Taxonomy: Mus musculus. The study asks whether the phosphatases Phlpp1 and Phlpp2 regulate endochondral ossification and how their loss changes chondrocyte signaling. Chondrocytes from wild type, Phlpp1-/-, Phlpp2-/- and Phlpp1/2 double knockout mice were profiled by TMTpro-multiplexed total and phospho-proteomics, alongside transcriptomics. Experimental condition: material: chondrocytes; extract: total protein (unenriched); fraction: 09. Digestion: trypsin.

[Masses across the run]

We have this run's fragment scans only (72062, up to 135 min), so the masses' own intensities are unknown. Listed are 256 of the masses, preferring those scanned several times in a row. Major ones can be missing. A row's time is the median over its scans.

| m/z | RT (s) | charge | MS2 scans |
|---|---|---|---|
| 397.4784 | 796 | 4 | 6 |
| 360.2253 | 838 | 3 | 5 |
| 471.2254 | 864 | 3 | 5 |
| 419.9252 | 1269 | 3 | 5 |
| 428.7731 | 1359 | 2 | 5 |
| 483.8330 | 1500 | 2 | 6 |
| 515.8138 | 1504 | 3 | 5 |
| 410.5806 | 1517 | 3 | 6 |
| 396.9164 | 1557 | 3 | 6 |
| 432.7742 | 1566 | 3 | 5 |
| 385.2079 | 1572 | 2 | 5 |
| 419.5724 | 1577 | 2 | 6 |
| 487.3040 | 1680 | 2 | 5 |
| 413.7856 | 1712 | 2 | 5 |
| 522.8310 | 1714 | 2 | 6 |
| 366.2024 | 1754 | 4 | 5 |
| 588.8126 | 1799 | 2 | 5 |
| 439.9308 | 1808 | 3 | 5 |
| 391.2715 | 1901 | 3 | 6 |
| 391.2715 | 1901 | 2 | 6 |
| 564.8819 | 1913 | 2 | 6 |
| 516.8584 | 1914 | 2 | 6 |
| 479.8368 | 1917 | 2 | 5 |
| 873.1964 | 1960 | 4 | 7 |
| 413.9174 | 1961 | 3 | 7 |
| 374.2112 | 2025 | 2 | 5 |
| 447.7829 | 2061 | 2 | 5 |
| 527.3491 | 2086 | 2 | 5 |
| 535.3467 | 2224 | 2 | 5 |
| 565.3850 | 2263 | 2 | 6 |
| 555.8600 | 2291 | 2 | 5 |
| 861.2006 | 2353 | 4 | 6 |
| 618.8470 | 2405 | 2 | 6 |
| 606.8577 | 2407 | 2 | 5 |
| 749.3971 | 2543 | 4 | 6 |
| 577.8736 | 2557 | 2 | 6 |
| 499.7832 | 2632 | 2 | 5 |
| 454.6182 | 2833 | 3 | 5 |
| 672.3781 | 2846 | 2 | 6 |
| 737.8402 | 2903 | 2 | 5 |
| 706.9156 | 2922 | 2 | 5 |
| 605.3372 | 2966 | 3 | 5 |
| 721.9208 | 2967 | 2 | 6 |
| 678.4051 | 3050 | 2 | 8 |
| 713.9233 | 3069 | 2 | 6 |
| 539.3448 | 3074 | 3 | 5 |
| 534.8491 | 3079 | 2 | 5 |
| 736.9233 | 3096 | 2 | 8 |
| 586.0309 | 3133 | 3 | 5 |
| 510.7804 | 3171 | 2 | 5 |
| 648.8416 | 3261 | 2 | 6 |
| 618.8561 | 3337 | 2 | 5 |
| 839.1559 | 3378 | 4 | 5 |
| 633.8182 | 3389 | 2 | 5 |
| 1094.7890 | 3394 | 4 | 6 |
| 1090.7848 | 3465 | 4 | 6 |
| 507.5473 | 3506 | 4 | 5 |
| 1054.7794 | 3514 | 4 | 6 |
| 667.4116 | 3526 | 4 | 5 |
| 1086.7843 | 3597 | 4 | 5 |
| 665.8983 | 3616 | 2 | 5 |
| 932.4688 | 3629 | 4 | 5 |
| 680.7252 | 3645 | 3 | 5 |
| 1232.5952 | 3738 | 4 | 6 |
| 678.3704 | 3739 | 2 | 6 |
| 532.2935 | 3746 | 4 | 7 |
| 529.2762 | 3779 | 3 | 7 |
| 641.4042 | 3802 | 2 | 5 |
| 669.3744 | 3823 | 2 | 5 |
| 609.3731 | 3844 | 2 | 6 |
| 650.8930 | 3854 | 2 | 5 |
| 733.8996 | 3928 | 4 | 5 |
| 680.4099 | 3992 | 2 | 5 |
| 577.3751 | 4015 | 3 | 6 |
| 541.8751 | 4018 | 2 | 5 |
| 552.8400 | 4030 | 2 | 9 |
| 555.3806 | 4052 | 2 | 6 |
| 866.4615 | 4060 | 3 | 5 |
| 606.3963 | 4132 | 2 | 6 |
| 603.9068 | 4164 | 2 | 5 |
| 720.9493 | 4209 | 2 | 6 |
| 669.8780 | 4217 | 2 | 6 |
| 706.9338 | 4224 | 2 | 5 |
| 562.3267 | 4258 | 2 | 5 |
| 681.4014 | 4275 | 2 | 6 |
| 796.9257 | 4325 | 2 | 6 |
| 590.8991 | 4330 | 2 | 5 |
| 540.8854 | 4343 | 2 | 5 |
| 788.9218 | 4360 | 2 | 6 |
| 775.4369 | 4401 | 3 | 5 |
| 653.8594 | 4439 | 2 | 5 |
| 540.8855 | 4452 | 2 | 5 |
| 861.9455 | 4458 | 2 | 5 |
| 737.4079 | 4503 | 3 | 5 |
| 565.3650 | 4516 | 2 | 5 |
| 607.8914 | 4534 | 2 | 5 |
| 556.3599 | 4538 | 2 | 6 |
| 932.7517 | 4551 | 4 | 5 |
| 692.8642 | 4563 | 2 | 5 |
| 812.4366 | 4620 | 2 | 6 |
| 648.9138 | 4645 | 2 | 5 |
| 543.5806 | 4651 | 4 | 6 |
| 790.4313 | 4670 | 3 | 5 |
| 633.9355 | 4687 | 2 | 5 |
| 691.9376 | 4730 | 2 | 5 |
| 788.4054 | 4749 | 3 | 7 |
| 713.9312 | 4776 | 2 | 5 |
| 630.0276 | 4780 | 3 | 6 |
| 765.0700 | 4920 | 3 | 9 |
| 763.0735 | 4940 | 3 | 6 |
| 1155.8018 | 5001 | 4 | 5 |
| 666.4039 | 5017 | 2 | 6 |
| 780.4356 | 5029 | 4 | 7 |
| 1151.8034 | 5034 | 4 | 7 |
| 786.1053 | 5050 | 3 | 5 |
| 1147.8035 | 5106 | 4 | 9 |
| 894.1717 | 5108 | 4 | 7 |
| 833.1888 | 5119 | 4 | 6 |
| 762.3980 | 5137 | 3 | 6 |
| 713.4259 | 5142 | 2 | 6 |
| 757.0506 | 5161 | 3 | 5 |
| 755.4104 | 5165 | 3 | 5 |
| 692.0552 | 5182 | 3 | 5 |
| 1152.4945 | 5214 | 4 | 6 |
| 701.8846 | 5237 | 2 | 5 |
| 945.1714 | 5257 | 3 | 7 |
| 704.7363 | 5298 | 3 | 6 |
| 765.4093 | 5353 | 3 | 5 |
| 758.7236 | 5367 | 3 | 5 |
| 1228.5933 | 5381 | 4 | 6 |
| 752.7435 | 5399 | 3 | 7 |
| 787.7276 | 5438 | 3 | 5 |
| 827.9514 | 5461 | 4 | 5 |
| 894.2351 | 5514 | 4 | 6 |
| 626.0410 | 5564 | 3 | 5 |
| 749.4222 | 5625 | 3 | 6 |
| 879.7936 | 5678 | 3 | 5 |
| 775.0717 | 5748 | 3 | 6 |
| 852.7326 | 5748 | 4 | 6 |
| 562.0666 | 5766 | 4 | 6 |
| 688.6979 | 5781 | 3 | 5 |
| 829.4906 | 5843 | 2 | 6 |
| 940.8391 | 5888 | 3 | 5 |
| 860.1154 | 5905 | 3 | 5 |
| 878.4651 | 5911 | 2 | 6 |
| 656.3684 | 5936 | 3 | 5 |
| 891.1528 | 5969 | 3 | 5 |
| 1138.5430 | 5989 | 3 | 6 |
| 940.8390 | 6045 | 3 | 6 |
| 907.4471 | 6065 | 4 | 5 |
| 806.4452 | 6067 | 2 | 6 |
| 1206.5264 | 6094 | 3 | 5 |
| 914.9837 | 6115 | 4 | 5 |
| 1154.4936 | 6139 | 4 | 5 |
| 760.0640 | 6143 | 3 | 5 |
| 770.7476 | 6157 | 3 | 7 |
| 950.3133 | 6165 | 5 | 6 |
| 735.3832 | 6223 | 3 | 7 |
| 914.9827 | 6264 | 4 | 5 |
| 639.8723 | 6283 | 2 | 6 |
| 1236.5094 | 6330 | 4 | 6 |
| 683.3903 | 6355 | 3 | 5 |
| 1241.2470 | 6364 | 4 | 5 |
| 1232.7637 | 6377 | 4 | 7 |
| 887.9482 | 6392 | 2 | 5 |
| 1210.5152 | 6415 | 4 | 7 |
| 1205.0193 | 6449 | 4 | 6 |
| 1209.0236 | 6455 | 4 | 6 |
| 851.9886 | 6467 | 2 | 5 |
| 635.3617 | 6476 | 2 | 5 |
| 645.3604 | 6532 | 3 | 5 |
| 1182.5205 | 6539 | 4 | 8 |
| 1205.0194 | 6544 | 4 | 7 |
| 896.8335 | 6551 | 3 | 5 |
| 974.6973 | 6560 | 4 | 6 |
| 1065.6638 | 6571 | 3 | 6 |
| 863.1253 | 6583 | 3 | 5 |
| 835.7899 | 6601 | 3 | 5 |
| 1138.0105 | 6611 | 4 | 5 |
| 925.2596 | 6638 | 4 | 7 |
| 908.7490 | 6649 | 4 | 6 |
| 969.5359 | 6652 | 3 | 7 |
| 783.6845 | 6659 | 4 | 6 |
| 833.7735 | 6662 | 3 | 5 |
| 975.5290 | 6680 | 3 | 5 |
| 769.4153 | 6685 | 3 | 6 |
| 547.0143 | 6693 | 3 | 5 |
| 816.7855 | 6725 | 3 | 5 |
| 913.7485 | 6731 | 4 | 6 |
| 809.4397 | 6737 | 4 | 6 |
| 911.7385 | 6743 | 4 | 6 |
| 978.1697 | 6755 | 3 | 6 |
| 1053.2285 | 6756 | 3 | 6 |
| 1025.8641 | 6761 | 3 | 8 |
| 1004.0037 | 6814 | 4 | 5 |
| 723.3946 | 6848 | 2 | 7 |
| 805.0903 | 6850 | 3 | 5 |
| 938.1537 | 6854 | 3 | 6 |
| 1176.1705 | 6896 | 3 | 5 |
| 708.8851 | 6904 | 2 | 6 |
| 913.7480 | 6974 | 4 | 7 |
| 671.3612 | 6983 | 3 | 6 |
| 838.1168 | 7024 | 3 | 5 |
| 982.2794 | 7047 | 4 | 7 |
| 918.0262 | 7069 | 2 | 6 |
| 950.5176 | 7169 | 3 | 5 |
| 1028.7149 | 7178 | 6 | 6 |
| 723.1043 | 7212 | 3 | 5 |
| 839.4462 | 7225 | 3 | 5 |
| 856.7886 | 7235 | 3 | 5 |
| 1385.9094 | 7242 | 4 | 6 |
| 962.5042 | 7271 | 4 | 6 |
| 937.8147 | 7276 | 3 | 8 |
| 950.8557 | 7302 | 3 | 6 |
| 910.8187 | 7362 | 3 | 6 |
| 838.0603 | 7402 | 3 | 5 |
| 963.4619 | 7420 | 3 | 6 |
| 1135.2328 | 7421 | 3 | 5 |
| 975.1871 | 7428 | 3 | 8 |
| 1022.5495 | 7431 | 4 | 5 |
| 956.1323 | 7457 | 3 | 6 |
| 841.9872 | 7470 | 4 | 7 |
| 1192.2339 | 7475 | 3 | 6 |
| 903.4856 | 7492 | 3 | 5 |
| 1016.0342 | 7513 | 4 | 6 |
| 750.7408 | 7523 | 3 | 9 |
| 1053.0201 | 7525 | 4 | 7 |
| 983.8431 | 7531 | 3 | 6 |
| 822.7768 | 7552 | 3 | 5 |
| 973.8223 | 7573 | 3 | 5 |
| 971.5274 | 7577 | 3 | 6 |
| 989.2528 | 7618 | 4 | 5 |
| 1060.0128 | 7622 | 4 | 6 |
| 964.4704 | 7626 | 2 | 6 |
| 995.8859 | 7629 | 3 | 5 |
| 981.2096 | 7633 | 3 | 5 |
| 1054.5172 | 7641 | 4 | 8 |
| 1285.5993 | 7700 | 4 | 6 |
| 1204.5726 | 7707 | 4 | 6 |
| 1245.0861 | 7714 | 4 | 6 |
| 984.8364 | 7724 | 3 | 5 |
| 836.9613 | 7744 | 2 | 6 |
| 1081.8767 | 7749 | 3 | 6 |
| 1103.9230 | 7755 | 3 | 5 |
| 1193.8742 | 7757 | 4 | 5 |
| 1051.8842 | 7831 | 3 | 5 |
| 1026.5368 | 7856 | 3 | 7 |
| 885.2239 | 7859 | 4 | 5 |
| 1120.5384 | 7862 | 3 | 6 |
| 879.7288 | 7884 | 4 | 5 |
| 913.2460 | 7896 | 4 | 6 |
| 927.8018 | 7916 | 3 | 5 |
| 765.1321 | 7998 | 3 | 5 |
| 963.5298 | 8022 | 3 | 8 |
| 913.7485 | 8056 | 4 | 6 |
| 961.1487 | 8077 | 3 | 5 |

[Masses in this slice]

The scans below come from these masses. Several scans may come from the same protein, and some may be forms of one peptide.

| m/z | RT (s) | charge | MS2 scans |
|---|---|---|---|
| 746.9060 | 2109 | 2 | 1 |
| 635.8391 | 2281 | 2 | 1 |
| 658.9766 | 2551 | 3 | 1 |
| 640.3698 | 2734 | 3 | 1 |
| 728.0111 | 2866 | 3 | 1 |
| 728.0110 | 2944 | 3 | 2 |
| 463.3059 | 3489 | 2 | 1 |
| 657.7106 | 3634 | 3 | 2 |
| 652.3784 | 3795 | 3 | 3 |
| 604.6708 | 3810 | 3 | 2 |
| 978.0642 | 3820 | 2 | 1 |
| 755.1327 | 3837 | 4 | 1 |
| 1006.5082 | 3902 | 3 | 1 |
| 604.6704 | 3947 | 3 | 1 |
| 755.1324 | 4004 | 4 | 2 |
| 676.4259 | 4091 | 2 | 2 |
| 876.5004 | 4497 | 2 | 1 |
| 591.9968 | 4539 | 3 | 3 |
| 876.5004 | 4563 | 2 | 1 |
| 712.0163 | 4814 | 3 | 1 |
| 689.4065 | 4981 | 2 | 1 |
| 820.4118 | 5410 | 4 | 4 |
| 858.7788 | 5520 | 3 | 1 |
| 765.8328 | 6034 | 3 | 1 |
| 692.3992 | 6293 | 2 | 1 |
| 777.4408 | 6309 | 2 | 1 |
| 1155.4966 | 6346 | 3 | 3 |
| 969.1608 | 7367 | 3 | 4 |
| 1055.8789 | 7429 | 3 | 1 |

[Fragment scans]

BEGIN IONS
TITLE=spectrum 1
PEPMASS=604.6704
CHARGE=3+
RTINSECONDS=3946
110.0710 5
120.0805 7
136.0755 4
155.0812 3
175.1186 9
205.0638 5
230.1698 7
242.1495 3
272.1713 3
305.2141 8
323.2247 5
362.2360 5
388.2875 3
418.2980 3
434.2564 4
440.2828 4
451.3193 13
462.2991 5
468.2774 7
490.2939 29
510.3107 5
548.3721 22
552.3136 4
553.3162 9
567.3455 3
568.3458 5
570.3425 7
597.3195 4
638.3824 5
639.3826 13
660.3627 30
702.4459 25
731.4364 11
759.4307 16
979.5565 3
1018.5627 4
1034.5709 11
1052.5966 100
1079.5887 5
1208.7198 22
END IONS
Candidates, best first: {"[+304.2071]-GQP[+15.9949]GVM[+15.9949]GFPGPK[+304.2071]": "70%"}
Annotation: 660.3627 b4, 490.2939 b2, 702.4459 y4, 548.3721 y2, 759.4307 b5, 451.3193 y1, 731.4364 a5, 305.2141 intact tag, 120.0805 immonium F, 362.2360 b1, 462.2991 a2

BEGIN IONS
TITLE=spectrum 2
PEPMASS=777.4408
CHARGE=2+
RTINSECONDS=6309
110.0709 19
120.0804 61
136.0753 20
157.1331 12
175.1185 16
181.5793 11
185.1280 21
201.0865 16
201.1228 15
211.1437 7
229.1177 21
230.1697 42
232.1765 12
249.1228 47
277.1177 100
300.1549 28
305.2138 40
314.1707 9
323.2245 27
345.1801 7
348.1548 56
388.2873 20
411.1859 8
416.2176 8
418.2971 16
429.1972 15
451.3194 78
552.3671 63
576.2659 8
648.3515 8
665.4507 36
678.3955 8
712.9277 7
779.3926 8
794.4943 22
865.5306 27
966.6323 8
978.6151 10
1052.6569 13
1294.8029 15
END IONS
Candidates, best first: {"FEALDLAELTK[+304.2071]": "99%"}
Annotation: 277.1177 b2, 451.3194 y1, 552.3671 y2, 120.0804 immonium F, 348.1548 b3, 249.1228 a2, 305.2138 intact tag, 665.4507 y3, 300.1549 int. ALD, 865.5306 y5, 794.4943 y4, 229.1177 int. LD, 185.1280 int. AL, 201.0865 int. EA, 429.1972 int. EALD, 201.1228 int. LD-CO, 157.1331 int. AL-CO, 978.6151 y6, 314.1707 int. EAL, 576.2659 b5

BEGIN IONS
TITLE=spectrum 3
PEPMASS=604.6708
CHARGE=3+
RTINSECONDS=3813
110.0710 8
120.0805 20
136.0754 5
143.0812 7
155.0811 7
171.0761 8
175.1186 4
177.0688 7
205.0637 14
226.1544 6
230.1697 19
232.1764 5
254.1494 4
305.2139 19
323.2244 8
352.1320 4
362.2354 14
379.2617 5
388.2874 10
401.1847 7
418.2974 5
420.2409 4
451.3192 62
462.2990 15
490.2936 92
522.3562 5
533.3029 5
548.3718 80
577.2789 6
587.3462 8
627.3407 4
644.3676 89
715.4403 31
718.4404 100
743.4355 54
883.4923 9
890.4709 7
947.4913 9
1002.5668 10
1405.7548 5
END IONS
Candidates, best first: {"[+304.2071]-GQPGVM[+15.9949]GFP[+15.9949]GPK[+304.2071]": "75%"}
Annotation: 718.4404 y4, 490.2936 b2, 644.3676 b4, 548.3718 y2, 451.3192 y1, 743.4355 b5, 715.4403 a5, 120.0805 immonium F, 305.2139 intact tag, 462.2990 a2, 205.0637 int. M[+15.9949]G, 362.2354 b1, 883.4923 b7-CH4SO, 947.4913 b7, 587.3462 b3, 171.0761 int. P[+15.9949]G, 890.4709 b6, 401.1847 int. PGVM[+15.9949], 155.0811 int. PG, 177.0688 int. M[+15.9949]G-CO, 143.0812 int. P[+15.9949]G-CO, 627.3407 b4-NH3, 254.1494 int. PGV, 352.1320 int. M[+15.9949]GF

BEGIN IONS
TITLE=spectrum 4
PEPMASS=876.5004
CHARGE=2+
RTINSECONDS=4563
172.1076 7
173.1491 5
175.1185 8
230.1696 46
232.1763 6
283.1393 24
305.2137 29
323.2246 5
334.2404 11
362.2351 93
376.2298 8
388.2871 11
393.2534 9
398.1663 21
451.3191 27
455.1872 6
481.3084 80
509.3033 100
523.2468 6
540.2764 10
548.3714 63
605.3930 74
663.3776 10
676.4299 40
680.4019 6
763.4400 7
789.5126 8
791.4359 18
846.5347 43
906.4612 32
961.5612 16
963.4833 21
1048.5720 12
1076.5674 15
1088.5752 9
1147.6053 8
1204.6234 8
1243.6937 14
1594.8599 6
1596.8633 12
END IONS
Candidates, best first: {"[+304.2071]-GFPGQDGLAGPK[+304.2071]": "99%"}
Annotation: 509.3033 b2, 362.2351 b1, 481.3084 a2, 605.3930 y3, 548.3714 y2, 846.5347 y6, 676.4299 y4, 906.4612 b6, 305.2137 intact tag, 451.3191 y1, 283.1393 int. PGQ, 398.1663 int. PGQD, 963.4833 b7, 791.4359 b5, 961.5612 y7, 1076.5674 b8, 1243.6937 y10, 1048.5720 a8, 334.2404 a1, 663.3776 b4, 1204.6234 b10, 1147.6053 b9, 789.5126 y5, 763.4400 a5, 455.1872 int. PGQDG

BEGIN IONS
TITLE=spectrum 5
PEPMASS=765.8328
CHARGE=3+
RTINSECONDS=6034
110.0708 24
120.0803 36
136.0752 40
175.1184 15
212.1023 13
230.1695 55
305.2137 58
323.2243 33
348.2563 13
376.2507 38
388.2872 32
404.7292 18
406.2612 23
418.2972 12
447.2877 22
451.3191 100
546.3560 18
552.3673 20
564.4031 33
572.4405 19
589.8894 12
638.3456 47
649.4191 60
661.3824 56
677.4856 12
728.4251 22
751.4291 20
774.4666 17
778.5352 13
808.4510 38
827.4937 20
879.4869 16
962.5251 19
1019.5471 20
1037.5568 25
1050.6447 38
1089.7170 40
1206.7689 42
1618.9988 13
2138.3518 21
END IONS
Candidates, best first: {"[+304.2071]-AAVDLK[+304.2071]PTLTIIK[+304.2071]": "99%"}
Annotation: 451.3191 y1, 305.2137 intact tag, 661.3824 b4, 1206.7689 b6, 1089.7170 y7, 376.2507 b1, 564.4031 y2, 447.2877 b2, 546.3560 b3, 774.4666 b5, 1618.9988 b10, 778.5352 y4, 348.2563 a1, 677.4856 y3

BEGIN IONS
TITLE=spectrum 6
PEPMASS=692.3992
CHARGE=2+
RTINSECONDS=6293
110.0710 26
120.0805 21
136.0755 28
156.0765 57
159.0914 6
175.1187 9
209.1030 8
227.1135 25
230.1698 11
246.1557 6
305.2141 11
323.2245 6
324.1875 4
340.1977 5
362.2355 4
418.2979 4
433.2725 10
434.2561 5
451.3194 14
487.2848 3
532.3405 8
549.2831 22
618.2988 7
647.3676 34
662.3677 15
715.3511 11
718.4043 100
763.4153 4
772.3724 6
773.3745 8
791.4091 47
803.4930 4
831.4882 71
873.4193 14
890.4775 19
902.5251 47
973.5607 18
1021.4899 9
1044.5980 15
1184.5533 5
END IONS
Candidates, best first: {"[+304.2071]-GAVDALAAALAH": "99%"}
Annotation: 718.4043 b5, 831.4882 b6, 156.0765 y1, 902.5251 b7, 647.3676 b4, 110.0710 immonium H, 227.1135 y2, 973.5607 b8, 1044.5980 b9, 305.2141 intact tag, 433.2725 b2, 532.3405 b3, 209.1030 y2-H2O, 340.1977 y3, 362.2355 b1, 803.4930 a6

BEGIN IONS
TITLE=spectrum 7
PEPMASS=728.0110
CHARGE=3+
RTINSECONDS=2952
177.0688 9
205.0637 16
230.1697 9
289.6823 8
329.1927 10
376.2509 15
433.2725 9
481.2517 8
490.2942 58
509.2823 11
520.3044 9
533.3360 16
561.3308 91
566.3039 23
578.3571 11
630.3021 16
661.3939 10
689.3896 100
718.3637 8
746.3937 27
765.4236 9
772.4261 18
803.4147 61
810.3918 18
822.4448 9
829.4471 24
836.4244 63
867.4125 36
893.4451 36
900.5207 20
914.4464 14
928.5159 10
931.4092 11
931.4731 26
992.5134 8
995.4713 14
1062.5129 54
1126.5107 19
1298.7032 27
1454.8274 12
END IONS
Candidates, best first: {"[+304.2071]-AGGAQM[+15.9949]GVMQGPM[+15.9949]GPM[+15.9949]GPR": "50%", "[+304.2071]-AGGAQM[+15.9949]GVMQGPM[+15.9949]GP[+15.9949]MGPR": "10%", "[+304.2071]-AGGAQM[+15.9949]GVMQGP[+15.9949]MGPM[+15.9949]GPR": "10%"}
Annotation, assuming the first: 689.3896 b5, 561.3308 b4, 836.4244 b6, 490.2942 b3, 867.4125 y9-CH4SO, 893.4451 b7, 829.4471 b7-CH4SO, 566.3039 y6-CH4SO, 1126.5107 y11-CH4SO, 772.4261 b6-CH4SO, 810.3918 y8-CH4SO, 533.3360 a4, 205.0637 int. M[+15.9949]G, 630.3021 y6, 376.2509 b1, 995.4713 y10-CH4SO, 931.4092 y9, 509.2823 y5-CH4SO, 928.5159 b8-CH4SO, 329.1927 y3, 661.3939 a5, 177.0688 int. M[+15.9949]G-CO, 433.2725 b2, 992.5134 b8

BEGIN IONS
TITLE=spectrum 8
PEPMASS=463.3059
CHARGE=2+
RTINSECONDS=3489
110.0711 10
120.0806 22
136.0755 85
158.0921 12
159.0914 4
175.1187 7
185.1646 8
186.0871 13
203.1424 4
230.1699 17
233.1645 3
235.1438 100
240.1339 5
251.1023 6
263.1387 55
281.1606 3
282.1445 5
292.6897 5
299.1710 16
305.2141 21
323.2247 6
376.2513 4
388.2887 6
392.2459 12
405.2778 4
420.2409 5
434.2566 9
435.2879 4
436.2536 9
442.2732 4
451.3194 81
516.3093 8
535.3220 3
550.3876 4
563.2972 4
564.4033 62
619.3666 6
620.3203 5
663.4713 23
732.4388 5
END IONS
Candidates, best first: no reliable match

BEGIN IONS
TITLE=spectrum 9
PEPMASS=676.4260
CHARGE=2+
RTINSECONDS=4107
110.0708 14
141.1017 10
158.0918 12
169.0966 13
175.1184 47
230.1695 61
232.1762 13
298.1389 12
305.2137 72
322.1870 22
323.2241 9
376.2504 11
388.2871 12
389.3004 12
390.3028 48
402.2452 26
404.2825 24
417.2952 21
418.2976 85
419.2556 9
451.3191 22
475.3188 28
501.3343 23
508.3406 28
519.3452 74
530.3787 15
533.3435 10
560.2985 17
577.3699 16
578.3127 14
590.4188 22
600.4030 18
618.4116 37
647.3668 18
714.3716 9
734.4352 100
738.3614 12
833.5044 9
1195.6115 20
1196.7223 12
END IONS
Candidates, best first: {"[+304.2071]-ITVPEGK[+304.2071]": "95%"}
Annotation: 734.4352 y4, 418.2976 b1, 519.3452 b2, 305.2137 intact tag, 390.3028 a1, 618.4116 b3, 508.3406 y2, 501.3343 b2-H2O, 590.4188 a3, 451.3191 y1, 600.4030 b3-H2O, 833.5044 y5

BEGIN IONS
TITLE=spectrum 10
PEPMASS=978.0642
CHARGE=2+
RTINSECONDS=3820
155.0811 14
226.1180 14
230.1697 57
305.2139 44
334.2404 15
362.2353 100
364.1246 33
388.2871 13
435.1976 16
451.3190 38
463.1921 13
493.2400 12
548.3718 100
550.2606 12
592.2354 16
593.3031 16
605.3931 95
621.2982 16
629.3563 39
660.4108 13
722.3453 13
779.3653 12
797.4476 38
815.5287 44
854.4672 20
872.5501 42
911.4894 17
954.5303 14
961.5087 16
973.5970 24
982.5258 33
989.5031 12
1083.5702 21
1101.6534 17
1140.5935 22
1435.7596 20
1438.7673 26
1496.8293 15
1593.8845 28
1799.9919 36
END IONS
Candidates, best first: {"[+304.2071]-GPP[+15.9949]GPQGATGPLGPK[+304.2071]": "70%"}
Annotation: 362.2353 b1, 548.3718 y2, 605.3931 y3, 815.5287 y5, 305.2139 intact tag, 872.5501 y6, 629.3563 b4, 451.3190 y1, 797.4476 y14²⁺, 982.5258 b8, 1593.8845 y14, 973.5970 y7, 1140.5935 b10, 1083.5702 b9, 854.4672 b6, 911.4894 b7, 1101.6534 y9, 334.2404 a1, 1496.8293 y13, 155.0811 int. GP, 226.1180 int. PQ, 954.5303 a8, 550.2606 int. PP[+15.9949]GPQG, 493.2400 int. PP[+15.9949]GPQ

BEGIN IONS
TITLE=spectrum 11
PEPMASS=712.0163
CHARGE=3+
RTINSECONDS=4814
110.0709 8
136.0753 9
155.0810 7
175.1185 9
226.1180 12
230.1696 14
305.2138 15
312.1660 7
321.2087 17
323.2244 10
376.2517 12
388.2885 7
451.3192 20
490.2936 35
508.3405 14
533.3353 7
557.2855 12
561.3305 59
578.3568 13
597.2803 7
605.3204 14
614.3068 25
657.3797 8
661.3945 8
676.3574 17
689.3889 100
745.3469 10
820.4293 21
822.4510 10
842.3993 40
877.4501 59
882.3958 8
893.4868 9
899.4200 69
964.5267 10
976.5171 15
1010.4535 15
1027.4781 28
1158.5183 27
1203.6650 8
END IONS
Candidates, best first: {"[+304.2071]-AGGAQMGVMQGPMGPMGPR": "99%"}
Annotation: 689.3889 b5, 899.4200 y9, 877.4501 b7, 561.3305 b4, 842.3993 y8, 490.2936 b3, 1027.4781 y10, 1158.5183 y11, 614.3068 y6, 820.4293 b6, 976.5171 b8, 1010.4535 y10-NH3, 305.2138 intact tag, 557.2855 y5, 376.2517 b1, 745.3469 y7, 175.1185 y1, 882.3958 y9-NH3, 661.3945 a5, 312.1660 y3-NH3, 155.0810 int. GP, 533.3353 a4, 597.2803 y6-NH3

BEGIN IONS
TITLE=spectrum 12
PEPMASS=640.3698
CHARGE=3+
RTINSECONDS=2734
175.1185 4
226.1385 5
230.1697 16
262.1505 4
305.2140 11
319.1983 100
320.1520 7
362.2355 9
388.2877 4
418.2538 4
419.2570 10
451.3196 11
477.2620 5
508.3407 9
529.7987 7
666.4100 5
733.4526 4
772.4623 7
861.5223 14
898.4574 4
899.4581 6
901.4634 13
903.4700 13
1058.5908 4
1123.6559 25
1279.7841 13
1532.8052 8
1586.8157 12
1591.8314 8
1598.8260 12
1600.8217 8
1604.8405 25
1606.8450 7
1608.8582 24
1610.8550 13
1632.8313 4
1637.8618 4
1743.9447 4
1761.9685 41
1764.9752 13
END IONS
Candidates, best first: {"[+304.2071]-GLTGRPGDAGPQGK[+304.2071]": "90%"}
Annotation: 305.2140 intact tag, 451.3196 y1, 508.3407 y2, 362.2355 b1, 772.4623 b5-NH3, 529.7987 b8²⁺, 1058.5908 b8, 733.4526 y4

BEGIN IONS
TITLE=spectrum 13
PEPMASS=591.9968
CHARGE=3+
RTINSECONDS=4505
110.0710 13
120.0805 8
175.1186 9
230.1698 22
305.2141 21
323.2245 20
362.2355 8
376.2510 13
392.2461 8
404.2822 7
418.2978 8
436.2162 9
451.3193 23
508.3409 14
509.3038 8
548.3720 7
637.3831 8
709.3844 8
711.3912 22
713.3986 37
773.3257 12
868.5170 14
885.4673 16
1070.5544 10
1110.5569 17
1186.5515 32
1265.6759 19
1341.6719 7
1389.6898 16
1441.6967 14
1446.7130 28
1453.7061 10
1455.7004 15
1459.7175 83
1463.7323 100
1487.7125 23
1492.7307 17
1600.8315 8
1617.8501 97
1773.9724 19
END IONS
Candidates, best first: {"[+304.2071]-GFPGQDGLAGPK[+304.2071] plus a sodium ion in place of a proton (+21.982 Da), site not determined": "40%"}
Annotation: 451.3193 y1, 305.2141 intact tag, 1773.9724 precursor, 1265.6759 y10, 362.2355 b1, 509.3038 b2, 120.0805 immonium F, 548.3720 y2

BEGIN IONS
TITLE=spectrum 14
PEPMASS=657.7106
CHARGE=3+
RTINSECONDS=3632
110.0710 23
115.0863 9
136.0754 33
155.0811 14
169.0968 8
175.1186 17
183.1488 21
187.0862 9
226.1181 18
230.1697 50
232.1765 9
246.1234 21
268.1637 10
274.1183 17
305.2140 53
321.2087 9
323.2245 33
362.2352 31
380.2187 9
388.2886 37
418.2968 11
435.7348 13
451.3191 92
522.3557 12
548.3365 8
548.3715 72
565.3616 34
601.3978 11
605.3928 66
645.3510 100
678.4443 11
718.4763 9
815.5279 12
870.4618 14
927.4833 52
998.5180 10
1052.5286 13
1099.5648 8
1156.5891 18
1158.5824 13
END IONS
Candidates, best first: {"[+304.2071]-GP[+15.9949]P[+15.9949]GPQGATGPLGPK[+304.2071]": "75%"}
Annotation: 645.3510 b4, 451.3191 y1, 548.3715 y2, 605.3928 y3, 305.2140 intact tag, 927.4833 b7, 362.2352 b1, 226.1181 int. PQ, 1156.5891 b10, 155.0811 int. GP, 870.4618 b6, 815.5279 y5, 268.1637 int. GPL, 998.5180 b8, 718.4763 y4, 1099.5648 b9

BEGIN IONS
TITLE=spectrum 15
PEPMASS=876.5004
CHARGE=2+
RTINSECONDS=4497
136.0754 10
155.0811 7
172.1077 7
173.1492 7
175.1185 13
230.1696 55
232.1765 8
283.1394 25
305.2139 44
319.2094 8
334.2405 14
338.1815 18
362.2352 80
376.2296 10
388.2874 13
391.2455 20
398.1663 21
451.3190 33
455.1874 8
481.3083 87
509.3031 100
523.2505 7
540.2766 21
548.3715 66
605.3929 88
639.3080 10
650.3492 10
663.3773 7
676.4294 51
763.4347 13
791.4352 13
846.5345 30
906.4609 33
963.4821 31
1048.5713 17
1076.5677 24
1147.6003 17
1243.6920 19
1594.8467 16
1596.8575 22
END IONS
The same precursor as scan 4. The peaks in common include scan 4's b8, b9, y1, y2, y3, y4, y6 and y10.
Candidates, best first: {"[+304.2071]-GFPGQDGLAGPK[+304.2071]": "99%"}
Annotation: 509.3031 b2, 605.3929 y3, 481.3083 a2, 362.2352 b1, 548.3715 y2, 676.4294 y4, 305.2139 intact tag, 906.4609 b6, 451.3190 y1, 963.4821 b7, 846.5345 y6, 283.1394 int. PGQ, 1076.5677 b8, 398.1663 int. PGQD, 1243.6920 y10, 1147.6003 b9, 1048.5713 a8, 334.2405 a1, 791.4352 b5, 455.1874 int. PGQDG, 663.3773 b4, 155.0811 int. PG

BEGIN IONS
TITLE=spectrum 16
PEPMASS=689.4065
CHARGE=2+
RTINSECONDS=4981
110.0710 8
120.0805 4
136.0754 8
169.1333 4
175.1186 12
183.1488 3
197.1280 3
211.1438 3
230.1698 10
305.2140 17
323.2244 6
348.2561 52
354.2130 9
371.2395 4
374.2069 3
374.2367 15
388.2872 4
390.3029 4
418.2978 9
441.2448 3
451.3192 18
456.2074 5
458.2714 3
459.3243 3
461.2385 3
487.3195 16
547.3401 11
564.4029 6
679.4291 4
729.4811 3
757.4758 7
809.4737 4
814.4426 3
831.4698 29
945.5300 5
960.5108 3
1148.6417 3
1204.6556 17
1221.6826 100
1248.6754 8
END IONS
Candidates, best first: {"[+304.2071]-LEPLYSPVR": "99%"}
Annotation: 831.4698 y7, 305.2140 intact tag, 175.1186 y1, 547.3401 b2, 354.2130 y3-NH3, 418.2978 b1, 136.0754 immonium Y, 757.4758 b4, 371.2395 y3, 390.3029 a1, 960.5108 y8, 441.2448 y4-NH3, 461.2385 int. PLYS, 814.4426 y7-NH3, 458.2714 y4, 374.2069 int. PLY, 729.4811 a4

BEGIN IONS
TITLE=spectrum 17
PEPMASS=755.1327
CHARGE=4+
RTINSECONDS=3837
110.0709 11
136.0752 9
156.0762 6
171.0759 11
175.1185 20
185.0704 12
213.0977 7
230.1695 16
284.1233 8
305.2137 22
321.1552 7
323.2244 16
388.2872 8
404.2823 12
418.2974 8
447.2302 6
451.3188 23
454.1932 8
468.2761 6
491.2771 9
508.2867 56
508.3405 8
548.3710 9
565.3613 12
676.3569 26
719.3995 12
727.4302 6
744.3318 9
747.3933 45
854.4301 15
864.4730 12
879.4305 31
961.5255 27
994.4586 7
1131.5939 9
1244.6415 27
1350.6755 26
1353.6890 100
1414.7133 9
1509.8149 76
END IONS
Candidates, best first: {"[+304.2071]-GEQGAP[+15.9949]GPSGFQGLP[+15.9949]GP[+15.9949]P[+15.9949]GPP[+15.9949]GEGGK[+304.2071]": "30%"}
Annotation: 747.3933 b5, 1244.6415 y10, 961.5255 y7, 676.3569 b4, 451.3188 y1, 305.2137 intact tag, 864.4730 y6, 719.3995 a5, 565.3613 y3, 1414.7133 y12, 1131.5939 y9, 491.2771 b2, 508.3405 y2, 284.1233 int. P[+15.9949]GP[+15.9949], 454.1932 int. P[+15.9949]GP[+15.9949]P[+15.9949]G

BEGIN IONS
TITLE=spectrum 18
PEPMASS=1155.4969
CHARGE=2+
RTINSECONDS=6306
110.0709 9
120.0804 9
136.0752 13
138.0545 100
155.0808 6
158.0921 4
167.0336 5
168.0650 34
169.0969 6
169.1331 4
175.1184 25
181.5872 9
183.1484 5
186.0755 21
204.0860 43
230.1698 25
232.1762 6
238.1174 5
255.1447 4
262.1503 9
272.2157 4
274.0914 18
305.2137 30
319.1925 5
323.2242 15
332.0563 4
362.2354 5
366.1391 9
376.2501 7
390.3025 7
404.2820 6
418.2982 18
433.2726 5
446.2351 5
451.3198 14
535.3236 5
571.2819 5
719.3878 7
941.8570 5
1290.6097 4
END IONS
Candidates, best first: no peptide assigned

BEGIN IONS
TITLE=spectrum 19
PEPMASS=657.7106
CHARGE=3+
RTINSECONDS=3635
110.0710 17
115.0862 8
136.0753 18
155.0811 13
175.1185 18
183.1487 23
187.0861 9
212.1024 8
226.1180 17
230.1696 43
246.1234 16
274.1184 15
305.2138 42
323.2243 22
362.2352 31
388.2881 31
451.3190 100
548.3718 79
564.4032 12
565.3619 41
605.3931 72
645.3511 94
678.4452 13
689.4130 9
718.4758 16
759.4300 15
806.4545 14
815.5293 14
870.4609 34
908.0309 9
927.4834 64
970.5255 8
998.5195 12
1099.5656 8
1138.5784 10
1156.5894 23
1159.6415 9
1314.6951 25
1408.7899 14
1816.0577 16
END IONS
Candidates, best first: {"[+304.2071]-GP[+15.9949]P[+15.9949]GPQGATGPLGPK[+304.2071]": "75%"}
Annotation: 451.3190 y1, 645.3511 b4, 548.3718 y2, 605.3931 y3, 927.4834 b7, 305.2138 intact tag, 870.4609 b6, 362.2352 b1, 1156.5894 b10, 226.1180 int. PQ, 718.4758 y4, 815.5293 y5, 155.0811 int. GP, 998.5195 b8, 1138.5784 b10-H2O, 1099.5656 b9, 970.5255 a8

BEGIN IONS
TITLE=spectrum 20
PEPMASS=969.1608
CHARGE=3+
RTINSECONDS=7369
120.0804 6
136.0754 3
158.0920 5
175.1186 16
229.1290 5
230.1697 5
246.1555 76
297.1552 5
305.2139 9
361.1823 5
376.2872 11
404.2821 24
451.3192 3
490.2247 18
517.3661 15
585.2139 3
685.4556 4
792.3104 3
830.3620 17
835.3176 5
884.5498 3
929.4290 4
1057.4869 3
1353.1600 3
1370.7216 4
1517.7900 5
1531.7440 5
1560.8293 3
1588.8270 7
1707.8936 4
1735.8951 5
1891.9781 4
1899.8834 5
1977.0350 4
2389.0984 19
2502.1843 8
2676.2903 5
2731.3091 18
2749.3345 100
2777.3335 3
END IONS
Candidates, best first: unassigned

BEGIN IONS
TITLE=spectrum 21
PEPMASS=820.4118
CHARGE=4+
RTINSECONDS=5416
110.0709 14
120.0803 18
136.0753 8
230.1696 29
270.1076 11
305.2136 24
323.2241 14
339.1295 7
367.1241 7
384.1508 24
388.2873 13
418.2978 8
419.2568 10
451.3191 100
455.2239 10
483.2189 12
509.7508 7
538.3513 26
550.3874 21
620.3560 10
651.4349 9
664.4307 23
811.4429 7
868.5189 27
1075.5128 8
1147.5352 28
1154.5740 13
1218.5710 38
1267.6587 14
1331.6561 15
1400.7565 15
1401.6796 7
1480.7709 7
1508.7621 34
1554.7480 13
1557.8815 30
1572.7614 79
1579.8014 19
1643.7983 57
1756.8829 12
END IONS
Candidates, best first: none found

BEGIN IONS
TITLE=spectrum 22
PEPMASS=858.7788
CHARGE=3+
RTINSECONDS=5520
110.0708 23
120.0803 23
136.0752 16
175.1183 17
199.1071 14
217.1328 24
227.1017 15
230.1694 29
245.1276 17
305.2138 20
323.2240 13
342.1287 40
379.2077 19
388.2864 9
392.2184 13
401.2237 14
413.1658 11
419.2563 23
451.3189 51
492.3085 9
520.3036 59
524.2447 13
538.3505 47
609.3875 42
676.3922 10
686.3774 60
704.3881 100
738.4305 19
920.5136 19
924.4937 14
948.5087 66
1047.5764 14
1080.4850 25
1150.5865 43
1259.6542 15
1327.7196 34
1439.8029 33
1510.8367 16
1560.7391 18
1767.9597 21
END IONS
Candidates, best first: {"[+304.2071]-NTPSPFVETFPEDAEASK[+304.2071]": "99%"}
Annotation: 704.3881 b4, 948.5087 b6, 686.3774 b4-H2O, 520.3036 b2, 451.3189 y1, 538.3505 y2, 1150.5865 y8, 609.3875 y3, 342.1287 int. PED, 217.1328 int. PF-CO, 419.2563 b1, 120.0803 immonium F, 305.2138 intact tag, 738.4305 y4, 920.5136 a6, 245.1276 int. PF, 227.1017 int. PE, 1259.6542 b9-H2O, 1047.5764 b7, 199.1071 int. TP, 924.4937 y6, 413.1658 int. PEDA, 676.3922 a4, 492.3085 a2

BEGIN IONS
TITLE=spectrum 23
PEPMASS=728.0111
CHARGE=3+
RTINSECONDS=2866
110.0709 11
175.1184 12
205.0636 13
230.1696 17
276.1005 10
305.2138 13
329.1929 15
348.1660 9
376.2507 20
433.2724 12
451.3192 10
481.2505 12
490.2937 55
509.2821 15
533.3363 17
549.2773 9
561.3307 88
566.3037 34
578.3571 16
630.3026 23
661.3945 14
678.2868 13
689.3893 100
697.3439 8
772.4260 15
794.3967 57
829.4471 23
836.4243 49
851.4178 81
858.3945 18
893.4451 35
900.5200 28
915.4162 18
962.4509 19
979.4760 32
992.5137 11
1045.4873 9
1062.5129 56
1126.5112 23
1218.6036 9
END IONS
Against scan 11, the neutral mass is about 47.98 Da heavier. Recurring here: that scan's b1, b3, b4, b5 and y1.
Candidates, best first: {"[+304.2071]-AGGAQM[+15.9949]GVM[+15.9949]QGPMGPM[+15.9949]GPR": "60%", "[+304.2071]-AGGAQM[+15.9949]GVM[+15.9949]QGPMGP[+15.9949]MGPR": "10%"}
Annotation, assuming the first: 689.3893 b5, 561.3307 b4, 851.4178 y9-CH4SO, 794.3967 y8-CH4SO, 490.2937 b3, 836.4243 b6, 893.4451 b7, 566.3037 y6-CH4SO, 979.4760 y10-CH4SO, 829.4471 b7-CH4SO, 630.3026 y6, 1126.5112 y11-CH4SO, 376.2507 b1, 858.3945 y8, 915.4162 y9, 533.3363 a4, 329.1929 y3, 509.2821 y5-CH4SO, 772.4260 b6-CH4SO, 661.3945 a5, 305.2138 intact tag, 205.0636 int. M[+15.9949]G, 433.2724 b2, 175.1184 y1, 992.5137 b8, 276.1005 int. QM[+15.9949], 697.3439 y7-CH4SO

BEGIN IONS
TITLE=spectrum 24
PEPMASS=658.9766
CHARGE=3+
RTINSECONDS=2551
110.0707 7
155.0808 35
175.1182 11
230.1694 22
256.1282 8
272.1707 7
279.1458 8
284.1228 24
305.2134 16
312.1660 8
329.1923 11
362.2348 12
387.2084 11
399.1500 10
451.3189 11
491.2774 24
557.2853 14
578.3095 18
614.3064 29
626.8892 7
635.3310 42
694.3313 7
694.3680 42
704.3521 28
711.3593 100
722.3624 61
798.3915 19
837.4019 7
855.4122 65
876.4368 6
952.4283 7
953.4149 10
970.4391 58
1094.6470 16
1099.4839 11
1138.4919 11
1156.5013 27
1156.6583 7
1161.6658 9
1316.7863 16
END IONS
Candidates, best first: {"[+304.2071]-GESGSPGEN[+0.9840]GSPGPMGPR": "99%"}
Annotation: 711.3593 y7, 855.4122 y9, 722.3624 b5, 970.4391 y10, 635.3310 b4, 694.3680 a5, 155.0808 int. PG, 614.3064 y6, 704.3521 b5-H2O, 1156.5013 y12, 284.1228 int. PGE, 491.2774 b2, 798.3915 y8, 578.3095 b3, 305.2134 intact tag, 557.2853 y5, 362.2348 b1, 1138.4919 y12-H2O, 175.1182 y1, 329.1923 y3, 1099.4839 y11, 953.4149 y10-NH3, 399.1500 int. PGEN[+0.9840], 279.1458 y5²⁺, 312.1660 y3-NH3, 952.4283 y10-H2O, 694.3313 y7-NH3, 837.4019 y9-H2O, 272.1707 y2, 876.4368 b7

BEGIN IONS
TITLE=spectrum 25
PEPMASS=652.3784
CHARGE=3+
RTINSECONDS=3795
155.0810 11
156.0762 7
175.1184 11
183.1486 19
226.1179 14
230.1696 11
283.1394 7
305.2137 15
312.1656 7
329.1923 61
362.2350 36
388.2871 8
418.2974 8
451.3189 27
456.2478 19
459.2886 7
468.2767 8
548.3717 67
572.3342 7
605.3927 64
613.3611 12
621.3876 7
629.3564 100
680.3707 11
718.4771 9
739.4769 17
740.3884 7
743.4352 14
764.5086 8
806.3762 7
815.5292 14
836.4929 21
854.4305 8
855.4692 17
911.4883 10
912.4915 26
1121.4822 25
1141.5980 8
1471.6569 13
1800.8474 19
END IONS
Candidates, best first: {"[+304.2071]-GPP[+15.9949]GPQGATGPLGPK[+304.2071]": "90%"}
Annotation: 629.3564 b4, 548.3717 y2, 605.3927 y3, 362.2350 b1, 451.3189 y1, 305.2137 intact tag, 815.5292 y5, 226.1179 int. PQ, 155.0810 int. GP, 911.4883 b7, 718.4771 y4, 283.1394 int. GPQ, 459.2886 b2, 572.3342 b3

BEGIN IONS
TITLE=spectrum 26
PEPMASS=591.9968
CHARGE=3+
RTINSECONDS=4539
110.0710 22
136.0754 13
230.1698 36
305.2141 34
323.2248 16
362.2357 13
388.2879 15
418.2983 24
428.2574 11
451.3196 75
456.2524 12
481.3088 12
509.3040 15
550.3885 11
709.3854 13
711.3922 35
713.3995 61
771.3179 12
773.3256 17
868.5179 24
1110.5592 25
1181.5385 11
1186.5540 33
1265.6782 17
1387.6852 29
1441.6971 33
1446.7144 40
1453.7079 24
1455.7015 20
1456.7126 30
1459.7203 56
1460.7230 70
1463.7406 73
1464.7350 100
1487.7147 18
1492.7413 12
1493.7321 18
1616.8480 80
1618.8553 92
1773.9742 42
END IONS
Candidates, best first: no reliable match

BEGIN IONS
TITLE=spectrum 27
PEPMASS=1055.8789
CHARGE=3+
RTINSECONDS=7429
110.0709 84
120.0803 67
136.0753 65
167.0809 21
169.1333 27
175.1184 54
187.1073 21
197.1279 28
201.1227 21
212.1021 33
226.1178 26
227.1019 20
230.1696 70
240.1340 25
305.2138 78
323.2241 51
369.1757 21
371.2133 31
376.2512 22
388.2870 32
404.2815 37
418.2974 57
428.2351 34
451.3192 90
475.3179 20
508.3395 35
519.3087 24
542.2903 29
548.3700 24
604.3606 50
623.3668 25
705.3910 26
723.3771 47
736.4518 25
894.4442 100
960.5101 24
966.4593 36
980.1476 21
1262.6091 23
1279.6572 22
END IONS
Candidates, best first: {"[+304.2071]-AQSSSEPAAEEYTLMSIDTIIN[+0.9840]GK[+304.2071] via the M+1 peak": "55%"}
Annotation: 894.4442 b6, 451.3192 y1, 305.2138 intact tag, 136.0753 immonium Y, 508.3395 y2, 623.3668 y3, 240.1340 int. PAA, 736.4518 y4, 1262.6091 b10, 376.2512 b1, 369.1757 int. EPAA

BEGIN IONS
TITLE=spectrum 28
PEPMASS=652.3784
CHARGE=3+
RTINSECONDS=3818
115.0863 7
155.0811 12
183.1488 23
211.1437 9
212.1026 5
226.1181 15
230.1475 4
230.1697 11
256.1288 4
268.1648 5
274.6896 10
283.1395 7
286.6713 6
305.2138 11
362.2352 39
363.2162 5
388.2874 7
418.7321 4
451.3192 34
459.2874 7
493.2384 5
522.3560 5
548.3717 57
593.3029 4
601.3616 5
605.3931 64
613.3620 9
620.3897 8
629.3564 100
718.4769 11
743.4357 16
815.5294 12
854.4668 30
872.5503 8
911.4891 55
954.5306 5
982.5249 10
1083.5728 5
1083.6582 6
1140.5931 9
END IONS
The same precursor as scan 25 and at about the same time. Shared peaks include scan 25's b2, b4, b7, y1, y2, y3, y4 and y5.
Candidates, best first: {"[+304.2071]-GPP[+15.9949]GPQGATGPLGPK[+304.2071]": "75%"}
Annotation: 629.3564 b4, 605.3931 y3, 548.3717 y2, 911.4891 b7, 362.2352 b1, 451.3192 y1, 854.4668 b6, 183.1488 int. PL-CO, 226.1181 int. PQ, 155.0811 int. GP, 815.5294 y5, 718.4769 y4, 305.2138 intact tag, 982.5249 b8, 274.6896 y2²⁺, 1140.5931 b10, 211.1437 int. PL, 872.5503 y6, 283.1395 int. GPQ, 459.2874 b2, 268.1648 int. GPL, 1083.5728 b9, 601.3616 a4, 493.2384 int. PP[+15.9949]GPQ, 954.5306 a8, 256.1288 int. TGP

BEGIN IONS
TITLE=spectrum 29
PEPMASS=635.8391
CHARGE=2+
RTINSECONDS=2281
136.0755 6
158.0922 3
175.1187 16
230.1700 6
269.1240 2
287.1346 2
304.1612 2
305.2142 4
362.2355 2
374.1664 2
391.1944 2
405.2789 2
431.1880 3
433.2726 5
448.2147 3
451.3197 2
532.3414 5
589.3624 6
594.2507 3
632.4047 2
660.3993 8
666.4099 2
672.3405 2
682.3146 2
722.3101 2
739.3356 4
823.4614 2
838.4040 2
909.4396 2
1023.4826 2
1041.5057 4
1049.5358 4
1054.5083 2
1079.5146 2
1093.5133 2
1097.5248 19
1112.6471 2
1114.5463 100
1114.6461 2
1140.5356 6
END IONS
Candidates, best first: {"[+304.2071]-GAVGAYGSER": "99%"}
Annotation: 175.1187 y1, 660.3993 b5, 136.0755 immonium Y, 589.3624 b4, 532.3414 b3, 433.2726 b2, 305.2142 intact tag, 739.3356 y7, 431.1880 y4-NH3, 448.2147 y4, 158.0922 y1-NH3, 594.2507 y5-NH3, 362.2355 b1, 838.4040 y8, 287.1346 y2-NH3, 632.4047 a5, 304.1612 y2, 405.2789 a2, 722.3101 y7-NH3, 823.4614 b6, 682.3146 y6, 374.1664 y3-NH3, 909.4396 y9, 391.1944 y3

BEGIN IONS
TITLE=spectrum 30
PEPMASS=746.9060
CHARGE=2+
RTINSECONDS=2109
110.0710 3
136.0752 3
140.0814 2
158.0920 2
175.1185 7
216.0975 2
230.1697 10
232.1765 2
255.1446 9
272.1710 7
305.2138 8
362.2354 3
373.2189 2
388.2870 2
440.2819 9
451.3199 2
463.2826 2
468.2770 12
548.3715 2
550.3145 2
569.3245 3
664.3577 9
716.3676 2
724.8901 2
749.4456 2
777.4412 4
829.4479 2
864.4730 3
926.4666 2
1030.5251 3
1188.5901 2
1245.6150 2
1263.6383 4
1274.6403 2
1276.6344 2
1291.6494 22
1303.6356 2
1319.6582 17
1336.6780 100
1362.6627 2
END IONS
Candidates, best first: {"[+304.2071]-GTSNLSQQTPR": "99%"}
Annotation: 664.3577 b4, 255.1446 y2-NH3, 305.2138 intact tag, 272.1710 y2, 175.1185 y1, 777.4412 b5, 362.2354 b1, 864.4730 b6, 1030.5251 y9, 158.0920 y1-NH3, 550.3145 b3, 716.3676 y6, 463.2826 b2, 749.4456 a5, 373.2189 y3, 926.4666 y8-NH3, 829.4479 y7

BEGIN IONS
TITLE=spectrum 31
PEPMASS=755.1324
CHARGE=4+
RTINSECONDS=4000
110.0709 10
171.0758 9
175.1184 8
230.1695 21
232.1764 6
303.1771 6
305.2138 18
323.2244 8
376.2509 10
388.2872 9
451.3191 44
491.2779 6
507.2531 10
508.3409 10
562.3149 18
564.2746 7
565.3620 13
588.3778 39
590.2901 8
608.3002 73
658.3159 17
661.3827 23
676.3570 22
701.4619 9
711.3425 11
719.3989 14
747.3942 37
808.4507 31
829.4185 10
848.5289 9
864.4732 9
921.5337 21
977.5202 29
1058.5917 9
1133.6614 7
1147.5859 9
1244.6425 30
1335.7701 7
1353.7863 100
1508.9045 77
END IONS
Candidates, best first: {"[+304.2071]-GEQGAP[+15.9949]GPSGFQGLP[+15.9949]GPP[+15.9949]GP[+15.9949]P[+15.9949]GEGGK[+304.2071]": "30%"}
Annotation: 451.3191 y1, 747.3942 b5, 1244.6425 y10, 977.5202 y7, 676.3570 b4, 305.2138 intact tag, 719.3989 a5, 565.3620 y3, 508.3409 y2, 1147.5859 y9, 864.4732 y6, 491.2779 b2

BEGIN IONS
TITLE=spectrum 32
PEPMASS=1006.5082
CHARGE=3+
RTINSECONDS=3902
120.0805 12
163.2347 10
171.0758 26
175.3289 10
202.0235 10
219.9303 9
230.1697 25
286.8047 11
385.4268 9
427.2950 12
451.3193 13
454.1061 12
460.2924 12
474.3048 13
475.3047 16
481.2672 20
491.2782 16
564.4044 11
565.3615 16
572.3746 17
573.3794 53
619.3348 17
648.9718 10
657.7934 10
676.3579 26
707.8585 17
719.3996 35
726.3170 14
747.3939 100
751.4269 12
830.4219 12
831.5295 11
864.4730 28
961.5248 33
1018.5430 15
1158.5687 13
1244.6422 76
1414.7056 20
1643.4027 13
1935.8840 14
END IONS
Candidates, best first: {"[+304.2071]-GEQGAP[+15.9949]GPSGFQGLP[+15.9949]GP[+15.9949]P[+15.9949]GPP[+15.9949]GEGGK[+304.2071]": "65%"}
Annotation: 747.3939 b5, 1244.6422 y10, 719.3996 a5, 961.5248 y7, 864.4730 y6, 171.0758 int. P[+15.9949]G, 676.3579 b4, 481.2672 y7²⁺, 1414.7056 y12, 707.8585 y12²⁺, 619.3348 b3, 491.2782 b2, 565.3615 y3, 1018.5430 y8, 451.3193 y1, 1158.5687 b10, 751.4269 y5, 120.0805 immonium F

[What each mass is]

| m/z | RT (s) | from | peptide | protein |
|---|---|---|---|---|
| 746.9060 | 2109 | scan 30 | [+304.2071]-GTSNLSQQTPR | Tab2 |
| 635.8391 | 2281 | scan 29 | [+304.2071]-GAVGAYGSER | Tfip11 |
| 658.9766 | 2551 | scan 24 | [+304.2071]-GESGSPGEN[+0.9840]GSPGPMGPR | Col2a1 |
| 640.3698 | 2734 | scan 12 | [+304.2071]-GLTGRPGDAGPQGK[+304.2071] | Col2a1 |
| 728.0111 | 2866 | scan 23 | [+304.2071]-AGGAQM[+15.9949]GVM[+15.9949]QGPMGPM[+15.9949]GPR (uncertain) | Col2a1, if the peptide is right |
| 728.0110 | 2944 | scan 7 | [+304.2071]-AGGAQM[+15.9949]GVMQGPM[+15.9949]GPM[+15.9949]GPR (only a guess) | Col2a1, if the peptide is right |
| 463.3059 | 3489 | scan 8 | not assigned | - |
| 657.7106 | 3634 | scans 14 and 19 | [+304.2071]-GP[+15.9949]P[+15.9949]GPQGATGPLGPK[+304.2071] (uncertain) | Col2a1, if the peptide is right |
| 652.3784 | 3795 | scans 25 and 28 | [+304.2071]-GPP[+15.9949]GPQGATGPLGPK[+304.2071] | Col2a1 |
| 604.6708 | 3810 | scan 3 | [+304.2071]-GQPGVM[+15.9949]GFP[+15.9949]GPK[+304.2071] (uncertain) | Col2a1 (or a close relative), if the peptide is right |
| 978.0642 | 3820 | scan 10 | [+304.2071]-GPP[+15.9949]GPQGATGPLGPK[+304.2071] (uncertain) | Col2a1, if the peptide is right |
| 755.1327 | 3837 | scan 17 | [+304.2071]-GEQGAP[+15.9949]GPSGFQGLP[+15.9949]GP[+15.9949]P[+15.9949]GPP[+15.9949]GEGGK[+304.2071] (only a guess) | Col2a1, if the peptide is right |
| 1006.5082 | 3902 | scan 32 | [+304.2071]-GEQGAP[+15.9949]GPSGFQGLP[+15.9949]GP[+15.9949]P[+15.9949]GPP[+15.9949]GEGGK[+304.2071] (uncertain) | Col2a1, if the peptide is right |
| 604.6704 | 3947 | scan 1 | [+304.2071]-GQP[+15.9949]GVM[+15.9949]GFPGPK[+304.2071] (uncertain) | Col2a1 (or a close relative), if the peptide is right |
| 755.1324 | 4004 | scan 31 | [+304.2071]-GEQGAP[+15.9949]GPSGFQGLP[+15.9949]GPP[+15.9949]GP[+15.9949]P[+15.9949]GEGGK[+304.2071] (only a guess) | Col2a1, if the peptide is right |
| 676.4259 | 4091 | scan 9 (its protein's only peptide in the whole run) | [+304.2071]-ITVPEGK[+304.2071] | Pcolce2 (rests on one peptide) |
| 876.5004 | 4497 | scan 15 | [+304.2071]-GFPGQDGLAGPK[+304.2071] | Col2a1 |
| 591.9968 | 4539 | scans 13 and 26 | [+304.2071]-GFPGQDGLAGPK[+304.2071] + a sodium ion in place of a proton (+21.982 Da) (site open) (only a guess) | Col2a1, if the peptide is right |
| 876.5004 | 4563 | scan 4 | [+304.2071]-GFPGQDGLAGPK[+304.2071] | Col2a1 |
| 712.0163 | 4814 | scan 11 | [+304.2071]-AGGAQMGVMQGPMGPMGPR | Col2a1 |
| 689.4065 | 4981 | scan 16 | [+304.2071]-LEPLYSPVR | Tfip11 |
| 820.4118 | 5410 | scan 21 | not assigned | - |
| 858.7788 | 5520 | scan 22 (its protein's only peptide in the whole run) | [+304.2071]-NTPSPFVETFPEDAEASK[+304.2071] | Gclc (rests on one peptide) |
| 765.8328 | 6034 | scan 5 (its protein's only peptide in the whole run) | [+304.2071]-AAVDLK[+304.2071]PTLTIIK[+304.2071] | Ets1 (rests on one peptide) |
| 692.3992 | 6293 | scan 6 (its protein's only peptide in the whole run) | [+304.2071]-GAVDALAAALAH | Ddx50 (rests on one peptide) |
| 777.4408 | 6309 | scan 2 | FEALDLAELTK[+304.2071] | Fundc2 |
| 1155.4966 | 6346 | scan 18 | not assigned | - |
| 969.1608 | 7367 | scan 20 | not assigned | - |
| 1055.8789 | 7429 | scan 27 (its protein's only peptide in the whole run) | [+304.2071]-AQSSSEPAAEEYTLMSIDTIIN[+0.9840]GK[+304.2071] via the M+1 peak (uncertain) | Gclc, if the peptide is right (rests on one peptide) |

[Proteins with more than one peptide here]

- Scans 4, 11, 12, 15, 24 and 25: 5 peptides of Collagen alpha-1(II) chain (Col2a1, P28481). These scans cover residues 191-209, 309-326, 438-452, 516-527 and 561-574 of its 1487 residues. Scans 1, 3, 7, 10, 13, 14, 17, 19, 23, 28, 31 and 32 may belong here too.
- Scans 16 and 29: 2 peptides of Tuftelin-interacting protein 11 (Tfip11, Q9ERA6). These scans cover residues 189-198 and 564-572 of its 838 residues.